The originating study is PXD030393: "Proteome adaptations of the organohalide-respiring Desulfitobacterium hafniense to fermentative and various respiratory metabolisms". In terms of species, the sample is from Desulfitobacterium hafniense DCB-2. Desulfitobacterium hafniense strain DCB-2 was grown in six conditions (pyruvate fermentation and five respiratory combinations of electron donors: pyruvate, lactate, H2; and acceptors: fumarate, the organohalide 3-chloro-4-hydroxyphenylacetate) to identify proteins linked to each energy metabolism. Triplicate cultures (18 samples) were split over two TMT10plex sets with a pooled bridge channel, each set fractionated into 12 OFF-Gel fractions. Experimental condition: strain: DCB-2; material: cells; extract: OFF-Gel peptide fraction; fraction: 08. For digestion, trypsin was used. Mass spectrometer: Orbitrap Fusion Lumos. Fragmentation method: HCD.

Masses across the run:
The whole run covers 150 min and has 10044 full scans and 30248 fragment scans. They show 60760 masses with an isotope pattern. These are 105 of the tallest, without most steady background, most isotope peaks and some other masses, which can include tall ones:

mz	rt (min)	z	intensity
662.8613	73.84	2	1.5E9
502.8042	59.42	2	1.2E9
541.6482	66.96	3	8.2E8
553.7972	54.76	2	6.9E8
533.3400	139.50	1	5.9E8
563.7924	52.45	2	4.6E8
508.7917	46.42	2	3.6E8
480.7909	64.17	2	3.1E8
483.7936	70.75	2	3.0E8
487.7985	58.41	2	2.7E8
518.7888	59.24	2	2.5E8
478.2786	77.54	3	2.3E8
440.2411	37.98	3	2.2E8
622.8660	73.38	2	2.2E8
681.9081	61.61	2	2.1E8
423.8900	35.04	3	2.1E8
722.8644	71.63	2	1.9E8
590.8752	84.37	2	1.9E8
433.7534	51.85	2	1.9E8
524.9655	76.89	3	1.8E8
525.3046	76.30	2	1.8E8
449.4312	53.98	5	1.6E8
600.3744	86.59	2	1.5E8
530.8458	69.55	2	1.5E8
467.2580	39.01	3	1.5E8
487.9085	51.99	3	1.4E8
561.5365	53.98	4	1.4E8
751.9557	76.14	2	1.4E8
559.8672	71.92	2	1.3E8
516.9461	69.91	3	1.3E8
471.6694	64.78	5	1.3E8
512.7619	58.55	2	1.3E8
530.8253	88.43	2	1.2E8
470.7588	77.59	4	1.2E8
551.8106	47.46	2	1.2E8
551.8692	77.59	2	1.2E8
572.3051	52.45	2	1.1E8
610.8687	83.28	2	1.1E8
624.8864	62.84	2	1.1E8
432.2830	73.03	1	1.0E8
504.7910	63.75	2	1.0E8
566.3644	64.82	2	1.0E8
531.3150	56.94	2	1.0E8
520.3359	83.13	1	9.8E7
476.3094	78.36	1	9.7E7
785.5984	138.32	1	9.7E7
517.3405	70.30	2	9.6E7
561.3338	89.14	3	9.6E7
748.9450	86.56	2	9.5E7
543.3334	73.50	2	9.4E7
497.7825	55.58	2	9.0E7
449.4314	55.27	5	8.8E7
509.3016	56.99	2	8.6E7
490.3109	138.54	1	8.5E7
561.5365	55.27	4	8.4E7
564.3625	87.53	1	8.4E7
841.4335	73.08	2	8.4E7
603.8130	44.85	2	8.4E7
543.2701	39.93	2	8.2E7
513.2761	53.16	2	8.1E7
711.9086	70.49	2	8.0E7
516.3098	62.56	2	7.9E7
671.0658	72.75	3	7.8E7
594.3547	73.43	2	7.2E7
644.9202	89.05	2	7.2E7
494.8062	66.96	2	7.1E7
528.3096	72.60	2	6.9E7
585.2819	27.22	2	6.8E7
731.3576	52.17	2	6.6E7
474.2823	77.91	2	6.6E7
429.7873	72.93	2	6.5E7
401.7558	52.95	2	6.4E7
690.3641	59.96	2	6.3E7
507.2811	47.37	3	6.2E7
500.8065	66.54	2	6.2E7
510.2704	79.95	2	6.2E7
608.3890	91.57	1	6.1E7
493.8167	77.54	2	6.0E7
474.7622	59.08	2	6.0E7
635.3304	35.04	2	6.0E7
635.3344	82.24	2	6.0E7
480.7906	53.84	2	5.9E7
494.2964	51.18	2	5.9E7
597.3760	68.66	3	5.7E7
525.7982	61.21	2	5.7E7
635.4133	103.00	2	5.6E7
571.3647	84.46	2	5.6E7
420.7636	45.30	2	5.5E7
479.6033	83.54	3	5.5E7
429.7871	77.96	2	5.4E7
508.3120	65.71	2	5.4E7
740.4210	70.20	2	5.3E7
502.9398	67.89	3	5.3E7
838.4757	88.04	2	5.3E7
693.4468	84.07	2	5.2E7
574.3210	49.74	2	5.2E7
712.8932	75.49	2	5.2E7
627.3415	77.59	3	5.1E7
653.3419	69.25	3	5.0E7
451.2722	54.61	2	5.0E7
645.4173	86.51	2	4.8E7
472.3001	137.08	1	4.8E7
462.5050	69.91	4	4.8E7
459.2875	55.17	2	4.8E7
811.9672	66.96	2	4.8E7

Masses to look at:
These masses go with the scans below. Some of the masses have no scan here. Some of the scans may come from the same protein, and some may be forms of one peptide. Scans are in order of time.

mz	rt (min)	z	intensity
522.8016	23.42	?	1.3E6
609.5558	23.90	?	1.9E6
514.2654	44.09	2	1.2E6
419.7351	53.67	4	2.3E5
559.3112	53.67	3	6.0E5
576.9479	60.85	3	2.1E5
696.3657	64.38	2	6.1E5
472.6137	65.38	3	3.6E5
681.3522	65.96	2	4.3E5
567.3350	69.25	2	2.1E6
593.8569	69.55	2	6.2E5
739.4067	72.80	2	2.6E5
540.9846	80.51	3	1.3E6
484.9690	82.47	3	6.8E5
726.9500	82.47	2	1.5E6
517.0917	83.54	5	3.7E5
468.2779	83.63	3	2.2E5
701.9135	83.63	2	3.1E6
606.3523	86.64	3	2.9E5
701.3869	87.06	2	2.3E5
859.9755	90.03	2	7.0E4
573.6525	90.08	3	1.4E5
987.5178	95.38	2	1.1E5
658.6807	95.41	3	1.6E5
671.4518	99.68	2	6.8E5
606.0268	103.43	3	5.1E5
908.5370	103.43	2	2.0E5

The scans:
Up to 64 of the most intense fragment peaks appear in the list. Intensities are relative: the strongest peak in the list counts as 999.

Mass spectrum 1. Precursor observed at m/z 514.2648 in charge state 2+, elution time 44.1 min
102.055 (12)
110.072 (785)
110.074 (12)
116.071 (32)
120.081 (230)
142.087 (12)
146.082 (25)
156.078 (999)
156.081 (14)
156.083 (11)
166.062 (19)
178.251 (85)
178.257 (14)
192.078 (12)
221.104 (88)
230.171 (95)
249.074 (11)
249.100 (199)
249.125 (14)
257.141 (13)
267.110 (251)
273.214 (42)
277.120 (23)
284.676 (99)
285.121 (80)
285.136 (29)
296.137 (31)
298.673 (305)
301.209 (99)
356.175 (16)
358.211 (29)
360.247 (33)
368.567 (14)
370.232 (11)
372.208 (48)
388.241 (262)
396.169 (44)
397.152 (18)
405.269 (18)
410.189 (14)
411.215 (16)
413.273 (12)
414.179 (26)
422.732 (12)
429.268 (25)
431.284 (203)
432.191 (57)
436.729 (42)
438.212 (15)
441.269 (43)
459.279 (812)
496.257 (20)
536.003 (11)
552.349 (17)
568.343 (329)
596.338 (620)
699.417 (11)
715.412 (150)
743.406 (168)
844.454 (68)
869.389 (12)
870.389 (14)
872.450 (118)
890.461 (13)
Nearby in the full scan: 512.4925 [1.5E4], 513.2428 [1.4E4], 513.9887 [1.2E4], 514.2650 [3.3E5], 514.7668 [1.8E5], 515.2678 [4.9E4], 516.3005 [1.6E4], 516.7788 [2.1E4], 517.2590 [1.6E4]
Ranking:
#1 (tmt)-ASAHFEH: very strong
From: Methionine aminopeptidase (map, B8G1Y8)
Explained peaks:
y1: 156.078
b3: 459.279
imm(H): 110.072
b4: 596.338
a4: 568.343
b4^2: 298.673
b2: 388.241
y2-H2O: 267.110
imm(F): 120.081
a3: 431.284
b5: 743.406
a5: 715.412
b6: 872.450
b1: 301.209
tag ion: 230.171
y2: 285.121
a6: 844.454
y3: 432.191
b5^2: 372.208
b3-H2O: 441.269
b6^2: 436.729
a1: 273.214
a2: 360.247
int. SAH: 296.137
int. HF: 285.136
y3-H2O: 414.179
int. FE: 277.120
int. AHF: 356.175
int. FE-CO: 249.125
int. HF-CO: 257.141
imm(E): 102.055
b2-H2O: 370.232

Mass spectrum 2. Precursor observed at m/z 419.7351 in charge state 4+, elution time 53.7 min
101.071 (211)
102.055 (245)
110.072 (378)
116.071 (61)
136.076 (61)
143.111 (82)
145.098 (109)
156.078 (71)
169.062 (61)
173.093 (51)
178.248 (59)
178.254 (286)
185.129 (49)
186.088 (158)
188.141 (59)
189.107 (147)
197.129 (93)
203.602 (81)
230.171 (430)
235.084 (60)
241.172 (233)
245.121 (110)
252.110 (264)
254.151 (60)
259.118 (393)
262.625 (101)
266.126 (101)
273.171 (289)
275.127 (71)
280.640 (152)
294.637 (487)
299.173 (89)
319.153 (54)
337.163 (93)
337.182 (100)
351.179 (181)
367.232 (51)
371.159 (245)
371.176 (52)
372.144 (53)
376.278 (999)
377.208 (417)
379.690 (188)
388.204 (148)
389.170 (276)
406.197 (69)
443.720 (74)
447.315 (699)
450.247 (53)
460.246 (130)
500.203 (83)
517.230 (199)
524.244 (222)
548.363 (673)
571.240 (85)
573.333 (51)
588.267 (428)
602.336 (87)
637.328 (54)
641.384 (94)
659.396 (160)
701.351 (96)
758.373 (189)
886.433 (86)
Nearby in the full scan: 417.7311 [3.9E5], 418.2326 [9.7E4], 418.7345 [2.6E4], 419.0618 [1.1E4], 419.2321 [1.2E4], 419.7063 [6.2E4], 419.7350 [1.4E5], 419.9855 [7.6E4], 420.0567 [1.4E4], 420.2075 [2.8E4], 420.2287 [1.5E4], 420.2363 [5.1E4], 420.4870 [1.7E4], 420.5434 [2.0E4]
Ranking:
#1 NHHQALGQLETAK(tmt): very strong
From: Integron cassette protein domain-containing protein (Dhaf_3303, B8G2H1)
Explained peaks:
y1: 376.278
y2: 447.315
y3: 548.363
b5^2: 294.637
tag ion: 230.171
b5: 588.267
b4^2: 259.118
imm(H): 110.072
b3: 389.170
b2: 252.110
b3-H2O: 371.159
imm(E): 102.055
imm(Q): 101.071
b4: 517.230
b7: 758.373
b7^2: 379.690
b6^2: 351.179
y4-H2O: 659.396
int. GQ: 186.088
int. TA-CO: 145.098
int. HQ: 266.126
b6: 701.351
int. HQA: 337.163
int. LGQ: 299.173
b8: 886.433
b5-NH3: 571.240
b4-NH3: 500.203
b8^2: 443.720
int. HH: 275.127
b2-NH3: 235.084
b3-NH3: 372.144
int. HQAL: 450.247
b7-NH3^2: 371.176
int. TA: 173.093
int. AL: 185.129

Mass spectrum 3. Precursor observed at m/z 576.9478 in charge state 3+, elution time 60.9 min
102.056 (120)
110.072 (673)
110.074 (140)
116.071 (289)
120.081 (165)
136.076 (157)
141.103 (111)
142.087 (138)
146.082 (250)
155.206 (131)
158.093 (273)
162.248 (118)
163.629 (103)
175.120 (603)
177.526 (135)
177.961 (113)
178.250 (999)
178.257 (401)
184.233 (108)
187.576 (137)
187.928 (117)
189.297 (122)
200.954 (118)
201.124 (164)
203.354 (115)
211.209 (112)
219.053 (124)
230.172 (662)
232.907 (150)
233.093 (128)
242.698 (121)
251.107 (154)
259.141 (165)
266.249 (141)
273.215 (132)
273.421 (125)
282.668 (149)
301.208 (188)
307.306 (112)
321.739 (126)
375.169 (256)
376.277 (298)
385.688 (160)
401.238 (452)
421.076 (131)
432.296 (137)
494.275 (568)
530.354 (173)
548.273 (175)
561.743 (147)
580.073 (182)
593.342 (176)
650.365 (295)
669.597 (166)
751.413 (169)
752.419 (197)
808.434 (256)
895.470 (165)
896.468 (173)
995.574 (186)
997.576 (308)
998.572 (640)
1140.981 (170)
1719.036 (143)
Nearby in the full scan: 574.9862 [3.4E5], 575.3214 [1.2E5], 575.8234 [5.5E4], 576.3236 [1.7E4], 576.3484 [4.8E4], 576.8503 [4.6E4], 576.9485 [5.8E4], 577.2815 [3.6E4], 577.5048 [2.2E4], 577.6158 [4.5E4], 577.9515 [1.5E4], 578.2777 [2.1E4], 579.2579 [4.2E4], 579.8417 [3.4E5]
Ranking:
#1 (tmt)-GNM(ox)GNDSGTGVAFTR: very strong
From: Pyruvate, phosphate dikinase (Dhaf_4251, B8FUI7)
Explained peaks:
tag ion: 230.172
y1: 175.120
y4: 494.275
b2: 401.238
y6: 650.365
y1-NH3: 158.093
y8: 808.434
y5: 593.342
b3: 548.273
y9 13C: 896.468
y7: 751.413
y9: 895.470
imm(F): 120.081
y2-NH3: 259.141

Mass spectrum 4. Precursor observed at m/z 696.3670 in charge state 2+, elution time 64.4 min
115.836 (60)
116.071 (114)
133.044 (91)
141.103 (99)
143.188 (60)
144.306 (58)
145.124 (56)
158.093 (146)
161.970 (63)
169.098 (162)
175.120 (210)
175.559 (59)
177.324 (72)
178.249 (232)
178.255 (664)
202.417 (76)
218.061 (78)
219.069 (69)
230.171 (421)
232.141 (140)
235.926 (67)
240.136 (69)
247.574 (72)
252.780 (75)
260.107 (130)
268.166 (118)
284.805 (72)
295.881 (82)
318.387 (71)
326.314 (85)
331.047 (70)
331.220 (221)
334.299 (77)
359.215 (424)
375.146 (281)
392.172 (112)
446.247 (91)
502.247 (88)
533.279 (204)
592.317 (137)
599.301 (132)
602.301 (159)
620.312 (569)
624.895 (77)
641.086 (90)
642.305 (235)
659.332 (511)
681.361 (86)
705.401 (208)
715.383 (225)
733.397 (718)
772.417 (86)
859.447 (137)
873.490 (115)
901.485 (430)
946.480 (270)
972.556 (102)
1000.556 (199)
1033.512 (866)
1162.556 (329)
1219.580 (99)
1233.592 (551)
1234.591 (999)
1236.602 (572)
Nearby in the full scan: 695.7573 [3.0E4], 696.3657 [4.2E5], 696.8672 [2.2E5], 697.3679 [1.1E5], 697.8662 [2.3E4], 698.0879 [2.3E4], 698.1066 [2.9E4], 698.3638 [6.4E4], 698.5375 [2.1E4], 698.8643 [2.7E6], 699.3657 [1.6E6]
Ranking:
#1 (tmt)-Q(deam)SSSLPAVC(cam)GR: very strong
From: Glutamate synthase (NADPH), homotetrameric (Dhaf_3501, B8FQ58)
Explained peaks:
y10: 1033.512
b5: 733.397
b4: 620.312
y6: 659.332
b7: 901.485
b1: 359.215
tag ion: 230.171
y3-NH3: 375.146
y9: 946.480
y6-NH3: 642.305
b5-H2O: 715.383
a1: 331.220
y1: 175.120
a5: 705.401
b3: 533.279
b8: 1000.556
int. PA: 169.098
b4-H2O: 602.301
y1-NH3: 158.093
y2: 232.141
y8: 859.447
a4: 592.317
int. VC(cam): 260.107
int. PAV: 268.166
a7: 873.490
y3: 392.172
a8: 972.556
int. PA-CO: 141.103
imm(C(cam)): 133.044
b2: 446.247
y7: 772.417
int. C(cam)G: 218.061

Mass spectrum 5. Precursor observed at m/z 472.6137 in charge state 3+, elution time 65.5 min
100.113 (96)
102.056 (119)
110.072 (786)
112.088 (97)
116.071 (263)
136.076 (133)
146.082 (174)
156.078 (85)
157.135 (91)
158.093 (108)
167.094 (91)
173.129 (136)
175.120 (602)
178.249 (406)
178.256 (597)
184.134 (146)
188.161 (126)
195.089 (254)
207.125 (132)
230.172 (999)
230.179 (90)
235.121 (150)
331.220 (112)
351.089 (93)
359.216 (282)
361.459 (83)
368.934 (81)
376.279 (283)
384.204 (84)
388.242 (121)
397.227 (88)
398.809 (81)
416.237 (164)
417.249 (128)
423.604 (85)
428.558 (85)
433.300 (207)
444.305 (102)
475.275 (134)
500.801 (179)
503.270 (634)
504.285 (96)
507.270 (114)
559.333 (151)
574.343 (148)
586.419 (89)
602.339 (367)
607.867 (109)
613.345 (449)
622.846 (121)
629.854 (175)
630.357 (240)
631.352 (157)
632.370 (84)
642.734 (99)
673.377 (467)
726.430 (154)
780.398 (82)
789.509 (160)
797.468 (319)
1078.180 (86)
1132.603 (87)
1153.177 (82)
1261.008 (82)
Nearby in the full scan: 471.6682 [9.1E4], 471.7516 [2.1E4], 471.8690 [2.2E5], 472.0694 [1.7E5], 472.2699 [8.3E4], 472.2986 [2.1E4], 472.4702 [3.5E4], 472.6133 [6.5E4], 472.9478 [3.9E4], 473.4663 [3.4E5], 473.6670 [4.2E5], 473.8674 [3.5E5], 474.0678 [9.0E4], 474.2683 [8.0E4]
Ranking:
#1 (tmt)-GESVAIGRLER: very strong
From: Glutamate synthase (NADPH), homotetrameric (Dhaf_3501, B8FQ58)
Explained peaks:
tag ion: 230.172
b3: 503.270
y1: 175.120
b5: 673.377
y5-NH3: 613.345
b4: 602.339
y7-NH3: 797.468
y9^2: 500.801
b2: 416.237
y6-NH3: 726.430
a4: 574.343
a3: 475.275
y3: 417.249
a2: 388.242
imm(E): 102.056
y1-NH3: 158.093
imm(R-NH3): 112.088

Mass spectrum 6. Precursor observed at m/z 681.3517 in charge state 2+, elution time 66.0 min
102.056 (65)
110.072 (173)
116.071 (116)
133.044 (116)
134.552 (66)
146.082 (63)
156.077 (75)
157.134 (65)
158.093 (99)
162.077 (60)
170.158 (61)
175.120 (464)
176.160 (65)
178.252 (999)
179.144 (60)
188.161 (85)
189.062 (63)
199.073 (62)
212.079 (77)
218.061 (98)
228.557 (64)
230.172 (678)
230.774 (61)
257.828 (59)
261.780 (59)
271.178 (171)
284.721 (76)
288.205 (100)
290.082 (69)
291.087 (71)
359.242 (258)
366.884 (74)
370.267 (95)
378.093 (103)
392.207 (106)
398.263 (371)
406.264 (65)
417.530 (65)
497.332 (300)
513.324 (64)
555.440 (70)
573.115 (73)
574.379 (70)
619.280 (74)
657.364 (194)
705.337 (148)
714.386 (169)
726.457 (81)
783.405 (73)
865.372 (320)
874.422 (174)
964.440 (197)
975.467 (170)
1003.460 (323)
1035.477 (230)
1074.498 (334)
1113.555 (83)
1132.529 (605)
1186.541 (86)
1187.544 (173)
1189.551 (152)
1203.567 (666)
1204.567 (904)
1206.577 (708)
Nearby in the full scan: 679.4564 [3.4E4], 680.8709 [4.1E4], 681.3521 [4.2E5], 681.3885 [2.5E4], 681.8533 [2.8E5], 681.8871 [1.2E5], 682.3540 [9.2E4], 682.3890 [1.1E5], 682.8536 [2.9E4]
Ranking:
#1 (tmt)-PAVC(cam)GC(cam)EALR: very strong
From: Pyruvate, phosphate dikinase (Dhaf_4251, B8FUI7)
Explained peaks:
tag ion: 230.172
y1: 175.120
b2: 398.263
b8: 1074.498
b7: 1003.460
y7: 865.372
b3: 497.332
y3: 359.242
y9: 1035.477
y8: 964.440
b4: 657.364
b6: 874.422
y2-NH3: 271.178
a7: 975.467
b5: 714.386
y6: 705.337
imm(C(cam)): 133.044
int. C(cam)GC(cam): 378.093
y2: 288.205
y1-NH3: 158.093
a2: 370.267
imm(E): 102.056

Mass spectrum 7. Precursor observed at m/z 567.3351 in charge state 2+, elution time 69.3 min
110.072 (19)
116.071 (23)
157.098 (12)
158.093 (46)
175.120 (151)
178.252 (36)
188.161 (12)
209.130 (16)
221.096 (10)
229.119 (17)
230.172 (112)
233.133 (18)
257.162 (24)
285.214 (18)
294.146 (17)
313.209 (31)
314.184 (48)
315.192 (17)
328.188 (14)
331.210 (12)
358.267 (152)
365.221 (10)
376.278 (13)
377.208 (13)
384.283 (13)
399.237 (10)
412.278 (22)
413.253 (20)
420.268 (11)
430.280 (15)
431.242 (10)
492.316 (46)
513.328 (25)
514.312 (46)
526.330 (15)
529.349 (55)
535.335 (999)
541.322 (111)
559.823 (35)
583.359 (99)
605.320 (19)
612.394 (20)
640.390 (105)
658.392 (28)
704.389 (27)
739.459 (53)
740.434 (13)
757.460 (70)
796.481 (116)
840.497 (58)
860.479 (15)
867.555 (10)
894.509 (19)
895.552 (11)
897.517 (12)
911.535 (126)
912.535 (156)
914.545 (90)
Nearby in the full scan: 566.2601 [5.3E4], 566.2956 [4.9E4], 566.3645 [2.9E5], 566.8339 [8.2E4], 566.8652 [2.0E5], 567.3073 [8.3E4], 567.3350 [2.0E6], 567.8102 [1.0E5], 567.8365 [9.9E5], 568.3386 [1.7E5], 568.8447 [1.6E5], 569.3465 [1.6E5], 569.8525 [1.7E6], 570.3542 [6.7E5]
Ranking:
#1 (tmt)-M(ox)VEVVGVR: very strong
From: PSP1 domain protein (Dhaf_0062, B8FY26)
Explained peaks:
precursor-CH4SO^2: 535.335
y1: 175.120
b6-CH4SO: 796.481
tag ion: 230.172
b3-CH4SO: 541.322
b4-CH4SO: 640.390
y7: 757.460
y5: 529.349
b5-CH4SO: 739.459
y3-NH3: 314.184
y1-NH3: 158.093
y6: 658.392
b4: 704.389
y2-NH3: 257.162
b2-CH4SO: 412.278
y4-NH3: 413.253
b3: 605.320
b6: 860.479
y4: 430.280
int. VEV: 328.188
b1: 377.208
y7-NH3: 740.434
y3: 331.210
b7-CH4SO: 895.552

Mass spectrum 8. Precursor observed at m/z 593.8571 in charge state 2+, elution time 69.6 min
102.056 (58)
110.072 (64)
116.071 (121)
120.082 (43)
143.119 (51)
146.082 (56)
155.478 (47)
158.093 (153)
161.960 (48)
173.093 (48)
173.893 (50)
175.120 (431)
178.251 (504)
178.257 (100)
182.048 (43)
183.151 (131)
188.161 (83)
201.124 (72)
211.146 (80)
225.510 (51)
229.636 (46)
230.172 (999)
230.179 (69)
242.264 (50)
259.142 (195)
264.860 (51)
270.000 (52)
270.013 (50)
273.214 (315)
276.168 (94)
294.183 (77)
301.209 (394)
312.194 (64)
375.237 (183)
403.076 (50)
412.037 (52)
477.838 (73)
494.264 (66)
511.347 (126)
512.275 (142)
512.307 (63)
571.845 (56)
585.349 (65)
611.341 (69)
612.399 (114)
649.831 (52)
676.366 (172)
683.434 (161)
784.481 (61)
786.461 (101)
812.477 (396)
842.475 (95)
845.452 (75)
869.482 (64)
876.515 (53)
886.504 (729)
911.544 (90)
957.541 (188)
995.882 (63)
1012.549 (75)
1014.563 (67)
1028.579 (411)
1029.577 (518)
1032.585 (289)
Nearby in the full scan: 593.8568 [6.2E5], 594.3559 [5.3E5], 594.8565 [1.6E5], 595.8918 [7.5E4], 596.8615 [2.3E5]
Ranking:
#1 (tmt)-APLTAEVTR: very strong
From: N-acetylmuramoyl-L-alanine amidase (Dhaf_4484, B8FWI7)
Explained peaks:
tag ion: 230.172
y8: 886.504
y1: 175.120
b6: 812.477
b1: 301.209
a1: 273.214
y2-NH3: 259.142
y3: 375.237
y6: 676.366
b5: 683.434
y1-NH3: 158.093
int. PLTAE: 512.275
b3: 511.347
b4: 612.399
y2: 276.168
b7: 911.544
int. PLT-H2O: 294.183
int. PLTAEV: 611.341
precursor-NH3^2: 585.349
int. PLT: 312.194
y8-NH3: 869.482
a6: 784.481
imm(E): 102.056

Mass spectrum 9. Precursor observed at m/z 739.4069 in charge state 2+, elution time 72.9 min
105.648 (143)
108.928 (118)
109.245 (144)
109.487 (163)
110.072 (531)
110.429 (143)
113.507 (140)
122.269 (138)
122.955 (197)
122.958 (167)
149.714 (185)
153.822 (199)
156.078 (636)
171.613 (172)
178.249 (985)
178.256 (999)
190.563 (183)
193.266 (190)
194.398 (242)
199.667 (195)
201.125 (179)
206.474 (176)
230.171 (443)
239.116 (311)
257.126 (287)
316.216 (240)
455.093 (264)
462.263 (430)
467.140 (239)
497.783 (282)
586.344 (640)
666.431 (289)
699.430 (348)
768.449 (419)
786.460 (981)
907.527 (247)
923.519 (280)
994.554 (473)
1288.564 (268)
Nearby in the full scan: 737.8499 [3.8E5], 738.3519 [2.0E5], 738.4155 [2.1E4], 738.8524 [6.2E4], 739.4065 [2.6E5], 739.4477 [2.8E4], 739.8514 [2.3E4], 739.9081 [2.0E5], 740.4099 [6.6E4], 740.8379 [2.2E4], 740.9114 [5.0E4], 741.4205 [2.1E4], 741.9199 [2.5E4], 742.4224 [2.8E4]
Ranking:
#1 (tmt)-LQDISHAVQTH: very strong
From: Methionine aminopeptidase (map, B8G1Y8)
Explained peaks:
b5: 786.460
b3: 586.344
y1: 156.078
imm(H): 110.072
b7: 994.554
tag ion: 230.171
b6^2: 462.263
b5-H2O: 768.449
b4: 699.430
y2-H2O: 239.116
y2: 257.126
b7^2: 497.783
b6: 923.519
int. IS: 201.125

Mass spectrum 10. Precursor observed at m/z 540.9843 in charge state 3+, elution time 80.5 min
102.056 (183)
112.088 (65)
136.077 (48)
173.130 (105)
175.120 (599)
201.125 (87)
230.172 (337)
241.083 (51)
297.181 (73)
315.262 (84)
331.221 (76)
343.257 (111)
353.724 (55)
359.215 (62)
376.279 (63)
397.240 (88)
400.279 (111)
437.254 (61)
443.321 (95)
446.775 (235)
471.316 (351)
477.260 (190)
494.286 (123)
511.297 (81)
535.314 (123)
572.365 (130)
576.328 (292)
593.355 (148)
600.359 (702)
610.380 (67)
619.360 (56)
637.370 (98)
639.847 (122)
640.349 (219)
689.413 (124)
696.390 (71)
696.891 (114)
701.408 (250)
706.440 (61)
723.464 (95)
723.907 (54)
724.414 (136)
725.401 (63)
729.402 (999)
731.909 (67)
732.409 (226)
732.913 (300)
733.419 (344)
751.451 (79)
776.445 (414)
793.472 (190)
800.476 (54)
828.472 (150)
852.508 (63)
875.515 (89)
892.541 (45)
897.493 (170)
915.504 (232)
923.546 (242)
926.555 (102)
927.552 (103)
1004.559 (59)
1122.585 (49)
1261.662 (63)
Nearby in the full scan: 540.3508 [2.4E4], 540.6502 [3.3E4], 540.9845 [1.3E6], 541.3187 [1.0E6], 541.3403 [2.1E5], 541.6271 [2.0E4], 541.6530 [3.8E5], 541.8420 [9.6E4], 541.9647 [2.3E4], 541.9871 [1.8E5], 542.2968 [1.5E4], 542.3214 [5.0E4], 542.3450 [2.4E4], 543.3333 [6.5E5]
Ranking:
#1 (tmt)-LGAEEVSIVYRR: very strong
From: Glutamate synthase (NADPH), homotetrameric (Dhaf_3501, B8FQ58)
Explained peaks:
b5: 729.402
b4: 600.359
y1: 175.120
y6-NH3: 776.445
b3: 471.316
tag ion: 230.172
y4-NH3: 576.328
a5: 701.408
y7^2: 446.775
b7: 915.504
y3-NH3: 477.260
y6: 793.472
imm(E): 102.056
b7-H2O: 897.493
b6: 828.472
y4: 593.355
a4: 572.365
y5-NH3: 689.413
y3: 494.286
y11^2: 639.847
b2: 400.279
b1: 343.257
int. SI-CO: 173.130
a3: 443.321
y7-NH3: 875.515
y6^2: 397.240
int. SI: 201.125
a1: 315.262
y8^2: 511.297
y2: 331.221
y4^2: 297.181
imm(R-NH3): 112.088
y11-NH3: 1261.662
y5: 706.440
y8-NH3: 1004.559
y5^2: 353.724
a6: 800.476
imm(Y): 136.077
y7: 892.541

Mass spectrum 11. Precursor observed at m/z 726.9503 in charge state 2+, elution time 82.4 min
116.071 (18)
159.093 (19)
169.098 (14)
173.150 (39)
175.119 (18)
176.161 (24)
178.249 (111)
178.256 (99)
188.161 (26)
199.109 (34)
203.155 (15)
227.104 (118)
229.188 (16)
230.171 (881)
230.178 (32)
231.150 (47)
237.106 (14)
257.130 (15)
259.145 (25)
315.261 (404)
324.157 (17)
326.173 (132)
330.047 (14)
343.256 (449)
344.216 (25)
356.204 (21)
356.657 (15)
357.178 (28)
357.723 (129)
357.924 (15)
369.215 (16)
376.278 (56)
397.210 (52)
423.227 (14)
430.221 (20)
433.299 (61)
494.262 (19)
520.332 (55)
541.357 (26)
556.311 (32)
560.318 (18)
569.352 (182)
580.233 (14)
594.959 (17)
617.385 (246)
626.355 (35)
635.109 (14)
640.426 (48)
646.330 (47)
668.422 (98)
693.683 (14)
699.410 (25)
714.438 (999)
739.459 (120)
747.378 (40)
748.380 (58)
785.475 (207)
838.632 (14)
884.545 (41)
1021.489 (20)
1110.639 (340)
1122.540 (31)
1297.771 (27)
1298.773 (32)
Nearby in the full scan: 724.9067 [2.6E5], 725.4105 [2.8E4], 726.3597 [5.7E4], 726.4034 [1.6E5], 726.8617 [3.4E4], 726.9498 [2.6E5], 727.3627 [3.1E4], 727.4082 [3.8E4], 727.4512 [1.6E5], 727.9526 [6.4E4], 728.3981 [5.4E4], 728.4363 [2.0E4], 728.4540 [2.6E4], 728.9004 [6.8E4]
Ranking:
#1 (tmt)-IPEVAPPSGK(tmt): very strong
From: Glutamate synthase (NADPH), homotetrameric (Dhaf_3501, B8FQ58)
Explained peaks:
y5: 714.438
tag ion: 230.171
b1: 343.256
a1: 315.261
y9: 1110.639
y4: 617.385
y6: 785.475
b3: 569.352
int. PEV: 326.173
y5^2: 357.723
b5: 739.459
int. PE: 227.104
b4: 668.422
y2: 433.299
y1: 376.278
y3: 520.332
int. PEVA: 397.210
a4: 640.426
y7: 884.545
int. PE-CO: 199.109
a3: 541.357
int. PEVAP: 494.262
int. AP: 169.098

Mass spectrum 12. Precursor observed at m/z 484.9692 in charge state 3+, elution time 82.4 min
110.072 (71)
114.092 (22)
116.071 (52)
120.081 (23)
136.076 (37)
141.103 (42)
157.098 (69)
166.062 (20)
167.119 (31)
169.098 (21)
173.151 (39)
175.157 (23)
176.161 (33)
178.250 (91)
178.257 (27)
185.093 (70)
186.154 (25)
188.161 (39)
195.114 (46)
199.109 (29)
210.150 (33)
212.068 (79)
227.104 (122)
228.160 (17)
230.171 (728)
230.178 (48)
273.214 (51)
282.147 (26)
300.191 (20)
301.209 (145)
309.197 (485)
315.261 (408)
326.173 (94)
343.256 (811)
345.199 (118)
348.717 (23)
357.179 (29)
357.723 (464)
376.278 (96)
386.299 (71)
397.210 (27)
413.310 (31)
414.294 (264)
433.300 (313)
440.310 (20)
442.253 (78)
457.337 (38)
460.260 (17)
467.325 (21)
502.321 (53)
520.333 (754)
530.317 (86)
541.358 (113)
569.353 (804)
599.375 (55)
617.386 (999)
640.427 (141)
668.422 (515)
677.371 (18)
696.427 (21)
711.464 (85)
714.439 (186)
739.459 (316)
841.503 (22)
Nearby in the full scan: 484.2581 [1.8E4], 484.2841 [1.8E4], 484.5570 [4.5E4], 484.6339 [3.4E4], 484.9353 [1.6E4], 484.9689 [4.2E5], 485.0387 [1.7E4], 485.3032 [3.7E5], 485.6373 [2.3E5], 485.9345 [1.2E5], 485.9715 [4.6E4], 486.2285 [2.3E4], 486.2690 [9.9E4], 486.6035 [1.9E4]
Same neutral mass as scan 11, in a different charge state and at about the same time. The peaks in common include scan 11's b4, b5, y1, y2, y3, y4, y5 and y5^2.
Ranking:
#1 (tmt)-IPEVAPPSGK(tmt): very strong
From: Glutamate synthase (NADPH), homotetrameric (Dhaf_3501, B8FQ58)
Explained peaks:
y4: 617.386
b1: 343.256
b3: 569.353
y3: 520.333
tag ion: 230.171
b4: 668.422
y4^2: 309.197
y5^2: 357.723
a1: 315.261
b5: 739.459
y2: 433.300
y5: 714.439
a4: 640.427
int. PE: 227.104
a3: 541.358
y1: 376.278
int. PEV: 326.173
a5: 711.464
int. PS: 185.093
int. PS-CO: 157.098
y4-H2O: 599.375
y3-H2O: 502.321
int. PP: 195.114
int. AP-CO: 141.103
int. PP-CO: 167.119
int. PE-CO: 199.109
int. PEVA: 397.210
int. PPS: 282.147
y5-H2O^2: 348.717
int. AP: 169.098
y5-H2O: 696.427
y4-H2O^2: 300.191
b2: 440.310

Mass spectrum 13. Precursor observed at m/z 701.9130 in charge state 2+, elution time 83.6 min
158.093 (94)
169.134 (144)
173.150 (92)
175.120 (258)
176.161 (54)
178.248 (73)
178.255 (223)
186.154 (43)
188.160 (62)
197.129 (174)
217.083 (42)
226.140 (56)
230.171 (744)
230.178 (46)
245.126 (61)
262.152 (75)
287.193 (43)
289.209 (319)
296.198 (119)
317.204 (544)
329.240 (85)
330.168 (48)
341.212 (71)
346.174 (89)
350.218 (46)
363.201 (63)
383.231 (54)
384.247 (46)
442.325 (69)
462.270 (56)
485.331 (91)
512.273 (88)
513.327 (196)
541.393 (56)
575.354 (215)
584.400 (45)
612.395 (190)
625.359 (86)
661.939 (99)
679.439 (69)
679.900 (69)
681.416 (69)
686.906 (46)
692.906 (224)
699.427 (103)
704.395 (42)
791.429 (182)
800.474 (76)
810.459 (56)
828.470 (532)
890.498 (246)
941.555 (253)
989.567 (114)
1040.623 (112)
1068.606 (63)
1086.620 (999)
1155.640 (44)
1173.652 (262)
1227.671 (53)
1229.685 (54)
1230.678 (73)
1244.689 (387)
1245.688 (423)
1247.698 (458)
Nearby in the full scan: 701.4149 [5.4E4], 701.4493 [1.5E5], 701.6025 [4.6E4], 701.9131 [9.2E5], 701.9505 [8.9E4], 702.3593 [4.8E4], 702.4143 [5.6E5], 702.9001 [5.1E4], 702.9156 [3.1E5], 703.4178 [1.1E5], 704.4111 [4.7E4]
Ranking:
#1 (tmt)-SPVVSELVTSR: very strong
From: Methyl-accepting chemotaxis sensory transducer (Dhaf_3136, B8G098)
Explained peaks:
y10: 1086.620
tag ion: 230.171
b1: 317.204
b6: 828.470
a1: 289.209
y1: 175.120
b7: 941.555
y8: 890.498
precursor-H2O^2: 692.906
y5: 575.354
b3: 513.327
b4: 612.395
y7: 791.429
int. PV: 197.129
int. PV-CO: 169.134
int. PVV: 296.198
y9: 989.567
b8: 1040.623
b5: 699.427
y1-NH3: 158.093
a3: 485.331
y3-NH3: 346.174
int. PVVSE: 512.273
int. PVVSEL: 625.359
a6: 800.474
y2: 262.152
b5-H2O: 681.416
y10-H2O: 1068.606
y3: 363.201
y2-NH3: 245.126
y4: 462.270
b6-H2O: 810.459
int. PVVS: 383.231
int. SEL: 330.168
a4: 584.400
int. SE: 217.083
y6: 704.395

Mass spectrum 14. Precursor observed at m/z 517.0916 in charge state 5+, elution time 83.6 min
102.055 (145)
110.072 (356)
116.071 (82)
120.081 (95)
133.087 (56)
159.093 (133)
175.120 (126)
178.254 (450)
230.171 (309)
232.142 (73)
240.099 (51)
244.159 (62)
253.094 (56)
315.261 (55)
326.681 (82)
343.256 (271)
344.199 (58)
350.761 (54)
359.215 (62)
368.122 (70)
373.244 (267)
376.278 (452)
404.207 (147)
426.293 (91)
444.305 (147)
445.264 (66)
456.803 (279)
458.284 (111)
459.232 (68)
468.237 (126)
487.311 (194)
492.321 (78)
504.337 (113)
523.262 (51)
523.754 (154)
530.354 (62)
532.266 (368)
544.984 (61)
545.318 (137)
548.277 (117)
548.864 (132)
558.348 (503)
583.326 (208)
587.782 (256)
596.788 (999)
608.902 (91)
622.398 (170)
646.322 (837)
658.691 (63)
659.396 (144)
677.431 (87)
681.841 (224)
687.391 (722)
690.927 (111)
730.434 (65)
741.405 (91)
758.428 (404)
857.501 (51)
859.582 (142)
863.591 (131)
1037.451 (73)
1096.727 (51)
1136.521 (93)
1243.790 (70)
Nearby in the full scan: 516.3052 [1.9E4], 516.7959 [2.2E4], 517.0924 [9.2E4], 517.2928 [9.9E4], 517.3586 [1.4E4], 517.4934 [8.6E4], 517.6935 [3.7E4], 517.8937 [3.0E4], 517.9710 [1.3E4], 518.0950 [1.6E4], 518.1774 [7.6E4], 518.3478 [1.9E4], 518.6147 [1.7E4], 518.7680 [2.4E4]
Ranking:
#1 (tmt)-LK(tmt)PDALFHHDDWGSQK(tmt): very strong
From: Uroporphyrinogen decarboxylase (URO-D) domain-containing protein (Dhaf_4610, B8FXL0)
Explained peaks:
y1: 376.278
imm(H): 110.072
tag ion: 230.171
b4^2: 456.803
b1: 343.256
b11^3: 583.326
y2-NH3: 487.311
b7^2: 622.398
imm(W): 159.093
b6^2: 548.864
y2: 504.337
b8^2: 690.927
imm(F): 120.081
b5^2: 492.321
int. HDD: 368.122
b7: 1243.790
y2-NH3^2: 244.159
b10^3: 544.984
a1: 315.261
b2^2: 350.761
b6: 1096.727

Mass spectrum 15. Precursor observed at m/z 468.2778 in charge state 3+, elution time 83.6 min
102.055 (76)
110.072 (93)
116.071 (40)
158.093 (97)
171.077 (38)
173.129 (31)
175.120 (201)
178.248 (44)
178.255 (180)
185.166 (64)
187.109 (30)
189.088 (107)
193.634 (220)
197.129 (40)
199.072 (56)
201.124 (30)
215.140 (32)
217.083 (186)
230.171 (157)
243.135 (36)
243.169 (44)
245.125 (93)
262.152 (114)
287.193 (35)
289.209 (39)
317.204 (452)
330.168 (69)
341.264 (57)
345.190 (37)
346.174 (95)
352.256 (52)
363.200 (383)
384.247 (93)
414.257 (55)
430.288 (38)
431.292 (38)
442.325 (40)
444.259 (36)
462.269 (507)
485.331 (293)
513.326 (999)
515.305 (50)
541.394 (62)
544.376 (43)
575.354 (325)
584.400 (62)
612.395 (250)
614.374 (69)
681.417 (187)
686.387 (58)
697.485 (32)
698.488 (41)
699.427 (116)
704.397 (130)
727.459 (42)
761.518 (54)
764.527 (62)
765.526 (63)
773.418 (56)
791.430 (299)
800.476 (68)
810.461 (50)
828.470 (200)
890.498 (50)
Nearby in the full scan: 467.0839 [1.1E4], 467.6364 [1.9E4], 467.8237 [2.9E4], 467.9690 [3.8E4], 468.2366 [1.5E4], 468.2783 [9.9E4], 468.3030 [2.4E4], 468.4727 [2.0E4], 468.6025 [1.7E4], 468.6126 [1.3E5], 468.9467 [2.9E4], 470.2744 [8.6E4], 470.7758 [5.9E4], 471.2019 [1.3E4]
The same neutral mass as scan 13, in a different charge state and at about the same time. Recurring here: scan 13's y1, y2, y3, y4, y5, y6, y7 and y8.
Ranking:
#1 (tmt)-SPVVSELVTSR: very strong
From: Methyl-accepting chemotaxis sensory transducer (Dhaf_3136, B8G098)
Explained peaks:
b3: 513.326
y4: 462.269
b1: 317.204
y3: 363.200
y5: 575.354
y7: 791.430
a3: 485.331
b4: 612.395
y1: 175.120
b6: 828.470
b5-H2O: 681.417
int. SE: 217.083
tag ion: 230.171
y6: 704.397
b5: 699.427
y2: 262.152
int. TS: 189.088
y1-NH3: 158.093
y3-NH3: 346.174
y2-NH3: 245.125
imm(E): 102.055
int. SEL: 330.168
a6: 800.476
a4: 584.400
y6-H2O: 686.387
y7-H2O: 773.418
int. SE-H2O: 199.072
b2: 414.257
y8: 890.498
b6-H2O: 810.461
int. PV: 197.129
a1: 289.209
int. TS-H2O: 171.077
y3-H2O: 345.190
int. EL: 243.135
y4-H2O: 444.259
int. EL-CO: 215.140
int. VT-CO: 173.129
int. VT: 201.124
int. VS: 187.109

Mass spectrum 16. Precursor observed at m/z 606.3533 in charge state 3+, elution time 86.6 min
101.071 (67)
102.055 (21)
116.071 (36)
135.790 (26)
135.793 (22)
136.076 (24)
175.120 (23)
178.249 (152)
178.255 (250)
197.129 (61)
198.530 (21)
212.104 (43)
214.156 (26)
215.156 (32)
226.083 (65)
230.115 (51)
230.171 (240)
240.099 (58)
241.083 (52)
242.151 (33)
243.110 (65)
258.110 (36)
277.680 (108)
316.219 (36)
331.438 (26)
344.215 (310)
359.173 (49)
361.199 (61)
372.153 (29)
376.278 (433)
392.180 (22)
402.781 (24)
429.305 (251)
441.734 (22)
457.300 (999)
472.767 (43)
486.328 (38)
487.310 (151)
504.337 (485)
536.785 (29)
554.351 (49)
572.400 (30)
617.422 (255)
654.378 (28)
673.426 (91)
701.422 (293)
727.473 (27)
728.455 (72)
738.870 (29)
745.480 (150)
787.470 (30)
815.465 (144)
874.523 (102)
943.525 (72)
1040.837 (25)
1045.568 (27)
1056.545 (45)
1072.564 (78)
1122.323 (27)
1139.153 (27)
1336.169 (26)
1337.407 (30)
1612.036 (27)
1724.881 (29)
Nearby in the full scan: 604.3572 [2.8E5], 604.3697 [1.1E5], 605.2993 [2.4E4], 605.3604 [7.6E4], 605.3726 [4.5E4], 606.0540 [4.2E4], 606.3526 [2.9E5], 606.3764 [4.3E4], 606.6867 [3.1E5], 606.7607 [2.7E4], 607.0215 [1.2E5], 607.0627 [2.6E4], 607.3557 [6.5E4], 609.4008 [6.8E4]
Ranking:
#1 (tmt)-NLPFNQEQLQK(tmt): very strong
From: Diaminopimelate decarboxylase (lysA, B8G0D4)
Explained peaks:
b2: 457.300
y2: 504.337
y1: 376.278
b1: 344.215
b4: 701.422
y3: 617.422
a2: 429.305
tag ion: 230.171
y2-NH3: 487.310
y4: 745.480
b5: 815.465
y5: 874.523
a4: 673.426
b7: 1072.564
y4-NH3: 728.455
b6: 943.525
imm(Q): 101.071
int. NQ: 243.110
int. QE-H2O: 240.099
int. QE-CO: 230.115
int. PFN: 359.173
b3: 554.351
y2-H2O: 486.328
int. QE: 258.110
a1: 316.219
int. QL: 242.151
a5: 787.470
int. NQE: 372.153
y4-H2O: 727.473
int. QL-CO: 214.156
imm(E): 102.055

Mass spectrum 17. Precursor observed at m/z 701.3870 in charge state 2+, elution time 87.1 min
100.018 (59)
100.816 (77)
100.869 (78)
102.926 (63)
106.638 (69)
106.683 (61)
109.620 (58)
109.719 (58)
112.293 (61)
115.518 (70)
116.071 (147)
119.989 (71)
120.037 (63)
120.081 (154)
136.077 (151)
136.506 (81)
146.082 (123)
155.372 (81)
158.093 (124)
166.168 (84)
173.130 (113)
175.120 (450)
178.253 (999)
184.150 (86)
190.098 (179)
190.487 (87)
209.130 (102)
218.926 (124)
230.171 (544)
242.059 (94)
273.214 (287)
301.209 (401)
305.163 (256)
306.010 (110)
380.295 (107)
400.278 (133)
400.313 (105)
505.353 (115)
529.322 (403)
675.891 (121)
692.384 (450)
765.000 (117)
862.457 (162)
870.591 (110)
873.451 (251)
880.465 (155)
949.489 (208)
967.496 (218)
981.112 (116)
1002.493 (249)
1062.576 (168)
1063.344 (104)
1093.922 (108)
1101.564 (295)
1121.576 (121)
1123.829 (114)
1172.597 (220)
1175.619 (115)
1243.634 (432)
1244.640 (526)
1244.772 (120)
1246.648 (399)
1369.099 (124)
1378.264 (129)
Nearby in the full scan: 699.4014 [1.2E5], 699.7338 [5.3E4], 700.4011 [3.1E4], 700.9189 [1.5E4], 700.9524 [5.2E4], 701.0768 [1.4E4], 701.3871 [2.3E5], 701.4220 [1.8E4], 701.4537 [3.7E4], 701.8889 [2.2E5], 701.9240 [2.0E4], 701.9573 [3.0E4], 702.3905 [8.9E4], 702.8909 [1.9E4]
Ranking:
#1 (tmt)-AVEYTSSIFR: very strong
From: Transcriptional regulator, TetR family (Dhaf_1939, B8FR64)
Explained peaks:
tag ion: 230.171
b4: 692.384
y1: 175.120
b3: 529.322
b1: 301.209
y9: 1101.564
a1: 273.214
y2-NH3: 305.163
y7: 873.451
y8: 1002.493
b7: 967.496
b7-H2O: 949.489
b8-H2O: 1062.576
b6-H2O: 862.457
b6: 880.465
imm(F): 120.081
imm(Y): 136.077
b2: 400.278
y1-NH3: 158.093

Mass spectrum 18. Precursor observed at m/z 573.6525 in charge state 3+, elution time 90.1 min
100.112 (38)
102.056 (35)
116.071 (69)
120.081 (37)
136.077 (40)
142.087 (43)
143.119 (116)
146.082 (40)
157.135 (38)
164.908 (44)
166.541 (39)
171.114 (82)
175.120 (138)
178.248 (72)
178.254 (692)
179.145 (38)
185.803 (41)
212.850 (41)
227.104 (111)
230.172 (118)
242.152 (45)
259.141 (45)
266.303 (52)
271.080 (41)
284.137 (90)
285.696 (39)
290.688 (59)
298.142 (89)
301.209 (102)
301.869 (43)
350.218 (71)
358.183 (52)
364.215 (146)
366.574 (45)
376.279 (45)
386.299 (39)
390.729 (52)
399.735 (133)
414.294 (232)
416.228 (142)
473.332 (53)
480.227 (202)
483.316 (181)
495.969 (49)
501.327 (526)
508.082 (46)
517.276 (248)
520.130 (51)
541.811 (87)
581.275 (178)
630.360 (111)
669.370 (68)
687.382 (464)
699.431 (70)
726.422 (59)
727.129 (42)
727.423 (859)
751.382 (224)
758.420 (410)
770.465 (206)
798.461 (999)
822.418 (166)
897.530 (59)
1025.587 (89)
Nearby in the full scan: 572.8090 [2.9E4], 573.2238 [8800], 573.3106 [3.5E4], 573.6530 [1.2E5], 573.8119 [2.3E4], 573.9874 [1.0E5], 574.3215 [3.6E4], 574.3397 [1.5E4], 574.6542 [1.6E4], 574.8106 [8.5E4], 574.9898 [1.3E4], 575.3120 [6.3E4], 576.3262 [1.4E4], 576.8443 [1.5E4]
Ranking:
#1 (tmt)-AISPEAVAGLTGM(ox)TR: very strong
From: N-acetylmuramoyl-L-alanine amidase (Dhaf_4484, B8FWI7)
Explained peaks:
b6: 798.461
b5: 727.423
b3: 501.327
y7-CH4SO: 687.382
y8-CH4SO: 758.420
y5-CH4SO: 517.276
b2: 414.294
y7: 751.382
a6: 770.465
y4: 480.227
b3-H2O: 483.316
y5: 581.275
y8: 822.418
y4-CH4SO: 416.228
y1: 175.120
tag ion: 230.172
int. AV-CO: 143.119
int. PE: 227.104
y6-CH4SO: 630.360
b1: 301.209
b9: 1025.587
int. PEA: 298.142
int. AV: 171.114
a5: 699.431
b7: 897.530
a3: 473.332
int. AVA: 242.152
y2-NH3: 259.141
a2: 386.299
imm(E): 102.056

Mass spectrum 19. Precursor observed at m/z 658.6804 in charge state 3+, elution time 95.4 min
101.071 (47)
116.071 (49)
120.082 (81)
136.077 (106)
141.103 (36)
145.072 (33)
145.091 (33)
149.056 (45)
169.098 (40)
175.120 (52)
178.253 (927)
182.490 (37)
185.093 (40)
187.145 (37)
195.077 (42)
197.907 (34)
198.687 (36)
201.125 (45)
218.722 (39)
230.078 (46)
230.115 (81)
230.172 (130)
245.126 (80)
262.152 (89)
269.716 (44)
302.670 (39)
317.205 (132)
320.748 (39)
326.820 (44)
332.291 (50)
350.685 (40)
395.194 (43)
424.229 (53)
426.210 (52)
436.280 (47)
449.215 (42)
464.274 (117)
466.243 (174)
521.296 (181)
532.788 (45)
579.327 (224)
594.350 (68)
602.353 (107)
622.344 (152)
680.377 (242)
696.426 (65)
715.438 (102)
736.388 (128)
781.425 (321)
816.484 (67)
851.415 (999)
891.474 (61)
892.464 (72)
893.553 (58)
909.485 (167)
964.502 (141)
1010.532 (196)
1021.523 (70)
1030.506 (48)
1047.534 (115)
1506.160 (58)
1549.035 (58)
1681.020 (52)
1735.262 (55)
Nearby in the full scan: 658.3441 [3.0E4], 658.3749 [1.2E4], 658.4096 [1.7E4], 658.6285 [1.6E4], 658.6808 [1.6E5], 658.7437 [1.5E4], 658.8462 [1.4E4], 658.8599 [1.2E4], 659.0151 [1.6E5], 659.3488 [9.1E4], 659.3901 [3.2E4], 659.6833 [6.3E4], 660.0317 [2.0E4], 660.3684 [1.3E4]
Ranking:
#1 (tmt)-SFGTNDLTQTTLGFSR: very strong
From: Pyruvate, phosphate dikinase (Dhaf_4251, B8FUI7)
Explained peaks:
b6: 851.415
y7: 781.425
y6: 680.377
y5: 579.327
y9: 1010.532
b3: 521.296
y4: 466.243
y8: 909.485
b4: 622.344
b7: 964.502
b1: 317.205
tag ion: 230.172
b5: 736.388
b2: 464.274
b8-H2O: 1047.534
y2: 262.152
imm(F): 120.082
int. TQ: 230.115
y2-NH3: 245.126
y8-NH3: 892.464
a4: 594.350
y8-H2O: 891.474
y1: 175.120
imm(Q): 101.071
a2: 436.280
int. ND: 230.078
y4-NH3: 449.215

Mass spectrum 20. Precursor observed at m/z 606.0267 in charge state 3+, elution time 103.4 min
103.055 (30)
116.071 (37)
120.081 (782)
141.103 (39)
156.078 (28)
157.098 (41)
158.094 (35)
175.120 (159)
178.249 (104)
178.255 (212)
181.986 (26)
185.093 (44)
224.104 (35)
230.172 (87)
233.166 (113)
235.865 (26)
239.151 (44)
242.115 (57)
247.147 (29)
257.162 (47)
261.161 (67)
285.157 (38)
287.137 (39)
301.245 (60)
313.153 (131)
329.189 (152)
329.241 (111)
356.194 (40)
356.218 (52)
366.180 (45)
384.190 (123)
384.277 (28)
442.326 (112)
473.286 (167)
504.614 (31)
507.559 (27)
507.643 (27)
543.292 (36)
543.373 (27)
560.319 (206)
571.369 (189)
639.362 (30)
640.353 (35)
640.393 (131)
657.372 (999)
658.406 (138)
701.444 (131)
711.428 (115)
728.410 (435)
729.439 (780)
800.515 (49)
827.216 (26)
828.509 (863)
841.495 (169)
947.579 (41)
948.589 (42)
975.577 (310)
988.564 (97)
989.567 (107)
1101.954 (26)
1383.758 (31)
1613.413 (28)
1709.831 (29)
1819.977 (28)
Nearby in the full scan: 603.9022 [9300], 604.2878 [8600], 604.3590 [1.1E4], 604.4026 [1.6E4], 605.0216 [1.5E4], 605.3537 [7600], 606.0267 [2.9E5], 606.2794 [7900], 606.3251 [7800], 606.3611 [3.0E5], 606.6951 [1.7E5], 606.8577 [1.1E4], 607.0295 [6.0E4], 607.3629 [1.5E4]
Ranking:
#1 (tmt)-VLESAVFIAPSGAAVR: very strong
From: Methyl-accepting chemotaxis sensory transducer (Dhaf_3136, B8G098)
Explained peaks:
y7: 657.372
b6: 828.509
imm(F): 120.081
b5: 729.439
y8: 728.410
b7: 975.577
y6: 560.319
b3: 571.369
y9: 841.495
y5: 473.286
y1: 175.120
y7^2: 329.189
b4: 658.406
int. APSG: 313.153
b4-H2O: 640.393
a5: 701.444
int. PSGAA: 384.190
b5-H2O: 711.428
int. FI-CO: 233.166
b2: 442.326
b1: 329.241
y10 13C: 989.567
y10: 988.564
tag ion: 230.172
int. FI: 261.161
a1: 301.245
int. PSG: 242.115
a6: 800.515
y2-NH3: 257.162
int. PS: 185.093
a7 13C: 948.589
a7: 947.579
int. PS-CO: 157.098
y8-NH3^2: 356.194
int. SGAA: 287.137
y6-NH3: 543.292
y1-NH3: 158.094
int. PSG-H2O: 224.104
y7-H2O: 639.362
int. VF: 247.147
a3: 543.373

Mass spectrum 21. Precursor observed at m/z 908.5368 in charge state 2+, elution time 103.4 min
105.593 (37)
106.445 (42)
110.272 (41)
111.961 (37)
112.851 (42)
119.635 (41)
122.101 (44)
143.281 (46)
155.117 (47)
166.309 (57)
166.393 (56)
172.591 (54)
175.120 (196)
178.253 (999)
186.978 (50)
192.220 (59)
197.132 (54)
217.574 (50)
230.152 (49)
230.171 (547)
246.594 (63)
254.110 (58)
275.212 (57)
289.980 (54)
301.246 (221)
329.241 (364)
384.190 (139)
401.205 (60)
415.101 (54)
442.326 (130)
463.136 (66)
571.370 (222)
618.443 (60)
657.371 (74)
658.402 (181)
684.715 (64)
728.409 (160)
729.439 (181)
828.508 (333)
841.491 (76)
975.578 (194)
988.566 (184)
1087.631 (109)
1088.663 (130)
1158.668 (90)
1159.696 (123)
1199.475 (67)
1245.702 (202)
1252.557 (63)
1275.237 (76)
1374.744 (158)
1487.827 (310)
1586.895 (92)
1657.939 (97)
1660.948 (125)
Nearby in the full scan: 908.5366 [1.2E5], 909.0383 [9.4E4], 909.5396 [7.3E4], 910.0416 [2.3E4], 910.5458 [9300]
The same neutral mass as scan 20, at another charge and at about the same time. Shared peaks include scan 20's b5, b6, b7, y1, y7, y8, y9 and y10.
Ranking:
#1 (tmt)-VLESAVFIAPSGAAVR: very strong
From: Methyl-accepting chemotaxis sensory transducer (Dhaf_3136, B8G098)
Explained peaks:
tag ion: 230.171
b1: 329.241
b6: 828.508
y15: 1487.827
b3: 571.370
a1: 301.246
y13: 1245.702
y1: 175.120
b7: 975.578
y10: 988.566
b4: 658.402
b5: 729.439
y8: 728.409
y14: 1374.744
int. PSGAA: 384.190
b2: 442.326
b8: 1088.663
b9: 1159.696
y11: 1087.631
y12: 1158.668
y9: 841.491
y7: 657.371
int. LESA: 401.205

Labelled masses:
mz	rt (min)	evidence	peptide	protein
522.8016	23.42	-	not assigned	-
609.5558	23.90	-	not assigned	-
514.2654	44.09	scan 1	(tmt)-ASAHFEH	map
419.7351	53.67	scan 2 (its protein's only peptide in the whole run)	NHHQALGQLETAK(tmt)	Integron cassette protein domain-containing protein (B8G2H1) (rests on one peptide)
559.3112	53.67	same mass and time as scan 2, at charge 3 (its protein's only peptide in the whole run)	NHHQALGQLETAK(tmt)	Integron cassette protein domain-containing protein (B8G2H1) (rests on one peptide)
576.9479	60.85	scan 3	(tmt)-GNM(ox)GNDSGTGVAFTR	Pyruvate, phosphate dikinase (B8FUI7)
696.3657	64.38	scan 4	(tmt)-Q(deam)SSSLPAVC(cam)GR	Glutamate synthase (NADPH), homotetrameric (B8FQ58)
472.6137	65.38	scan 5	(tmt)-GESVAIGRLER	Glutamate synthase (NADPH), homotetrameric (B8FQ58)
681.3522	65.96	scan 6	(tmt)-PAVC(cam)GC(cam)EALR	Pyruvate, phosphate dikinase (B8FUI7)
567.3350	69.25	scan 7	(tmt)-M(ox)VEVVGVR	PSP1 domain protein (B8FY26)
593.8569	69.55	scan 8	(tmt)-APLTAEVTR	N-acetylmuramoyl-L-alanine amidase (B8FWI7)
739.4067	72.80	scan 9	(tmt)-LQDISHAVQTH	map
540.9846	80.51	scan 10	(tmt)-LGAEEVSIVYRR	Glutamate synthase (NADPH), homotetrameric (B8FQ58)
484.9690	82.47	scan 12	(tmt)-IPEVAPPSGK(tmt)	Glutamate synthase (NADPH), homotetrameric (B8FQ58)
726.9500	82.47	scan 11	(tmt)-IPEVAPPSGK(tmt)	Glutamate synthase (NADPH), homotetrameric (B8FQ58)
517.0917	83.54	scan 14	(tmt)-LK(tmt)PDALFHHDDWGSQK(tmt)	Uroporphyrinogen decarboxylase (URO-D) domain-containing protein (B8FXL0)
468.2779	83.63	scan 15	(tmt)-SPVVSELVTSR	Methyl-accepting chemotaxis sensory transducer (B8G098)
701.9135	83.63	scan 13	(tmt)-SPVVSELVTSR	Methyl-accepting chemotaxis sensory transducer (B8G098)
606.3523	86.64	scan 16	(tmt)-NLPFNQEQLQK(tmt)	lysA
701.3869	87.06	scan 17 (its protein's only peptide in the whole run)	(tmt)-AVEYTSSIFR	Transcriptional regulator, TetR family (B8FR64) (rests on one peptide)
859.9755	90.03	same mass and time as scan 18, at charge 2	(tmt)-AISPEAVAGLTGM(ox)TR	N-acetylmuramoyl-L-alanine amidase (B8FWI7)
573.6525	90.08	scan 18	(tmt)-AISPEAVAGLTGM(ox)TR	N-acetylmuramoyl-L-alanine amidase (B8FWI7)
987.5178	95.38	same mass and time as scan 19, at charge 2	(tmt)-SFGTNDLTQTTLGFSR	Pyruvate, phosphate dikinase (B8FUI7)
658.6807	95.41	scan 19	(tmt)-SFGTNDLTQTTLGFSR	Pyruvate, phosphate dikinase (B8FUI7)
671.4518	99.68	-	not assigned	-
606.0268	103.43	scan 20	(tmt)-VLESAVFIAPSGAAVR	Methyl-accepting chemotaxis sensory transducer (B8G098)
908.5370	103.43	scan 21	(tmt)-VLESAVFIAPSGAAVR	Methyl-accepting chemotaxis sensory transducer (B8G098)

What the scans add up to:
- Scans 1 and 9: 2 peptides of Methionine aminopeptidase (map, B8G1Y8). These scans cover residues 143-153 and 227-233 of its 248 residues.
- Scans 3, 6 and 19: 3 peptides of Pyruvate, phosphate dikinase (Dhaf_4251, B8FUI7). These scans cover residues 245-259, 464-473 and 769-784 of its 882 residues.
- Scans 4, 5, 10, 11 and 12: 4 peptides of Glutamate synthase (NADPH), homotetrameric (Dhaf_3501, B8FQ58). These scans cover residues 80-90, 108-118, 131-140 and 301-312 of its 463 residues.
- Scans 8 and 18: 2 peptides of N-acetylmuramoyl-L-alanine amidase (Dhaf_4484, B8FWI7). These scans cover residues 29-37 and 226-240 of its 543 residues.
- Scans 13, 15, 20 and 21: 2 peptides of Methyl-accepting chemotaxis sensory transducer (Dhaf_3136, B8G098). These scans cover residues 99-114 and 136-146 of its 678 residues.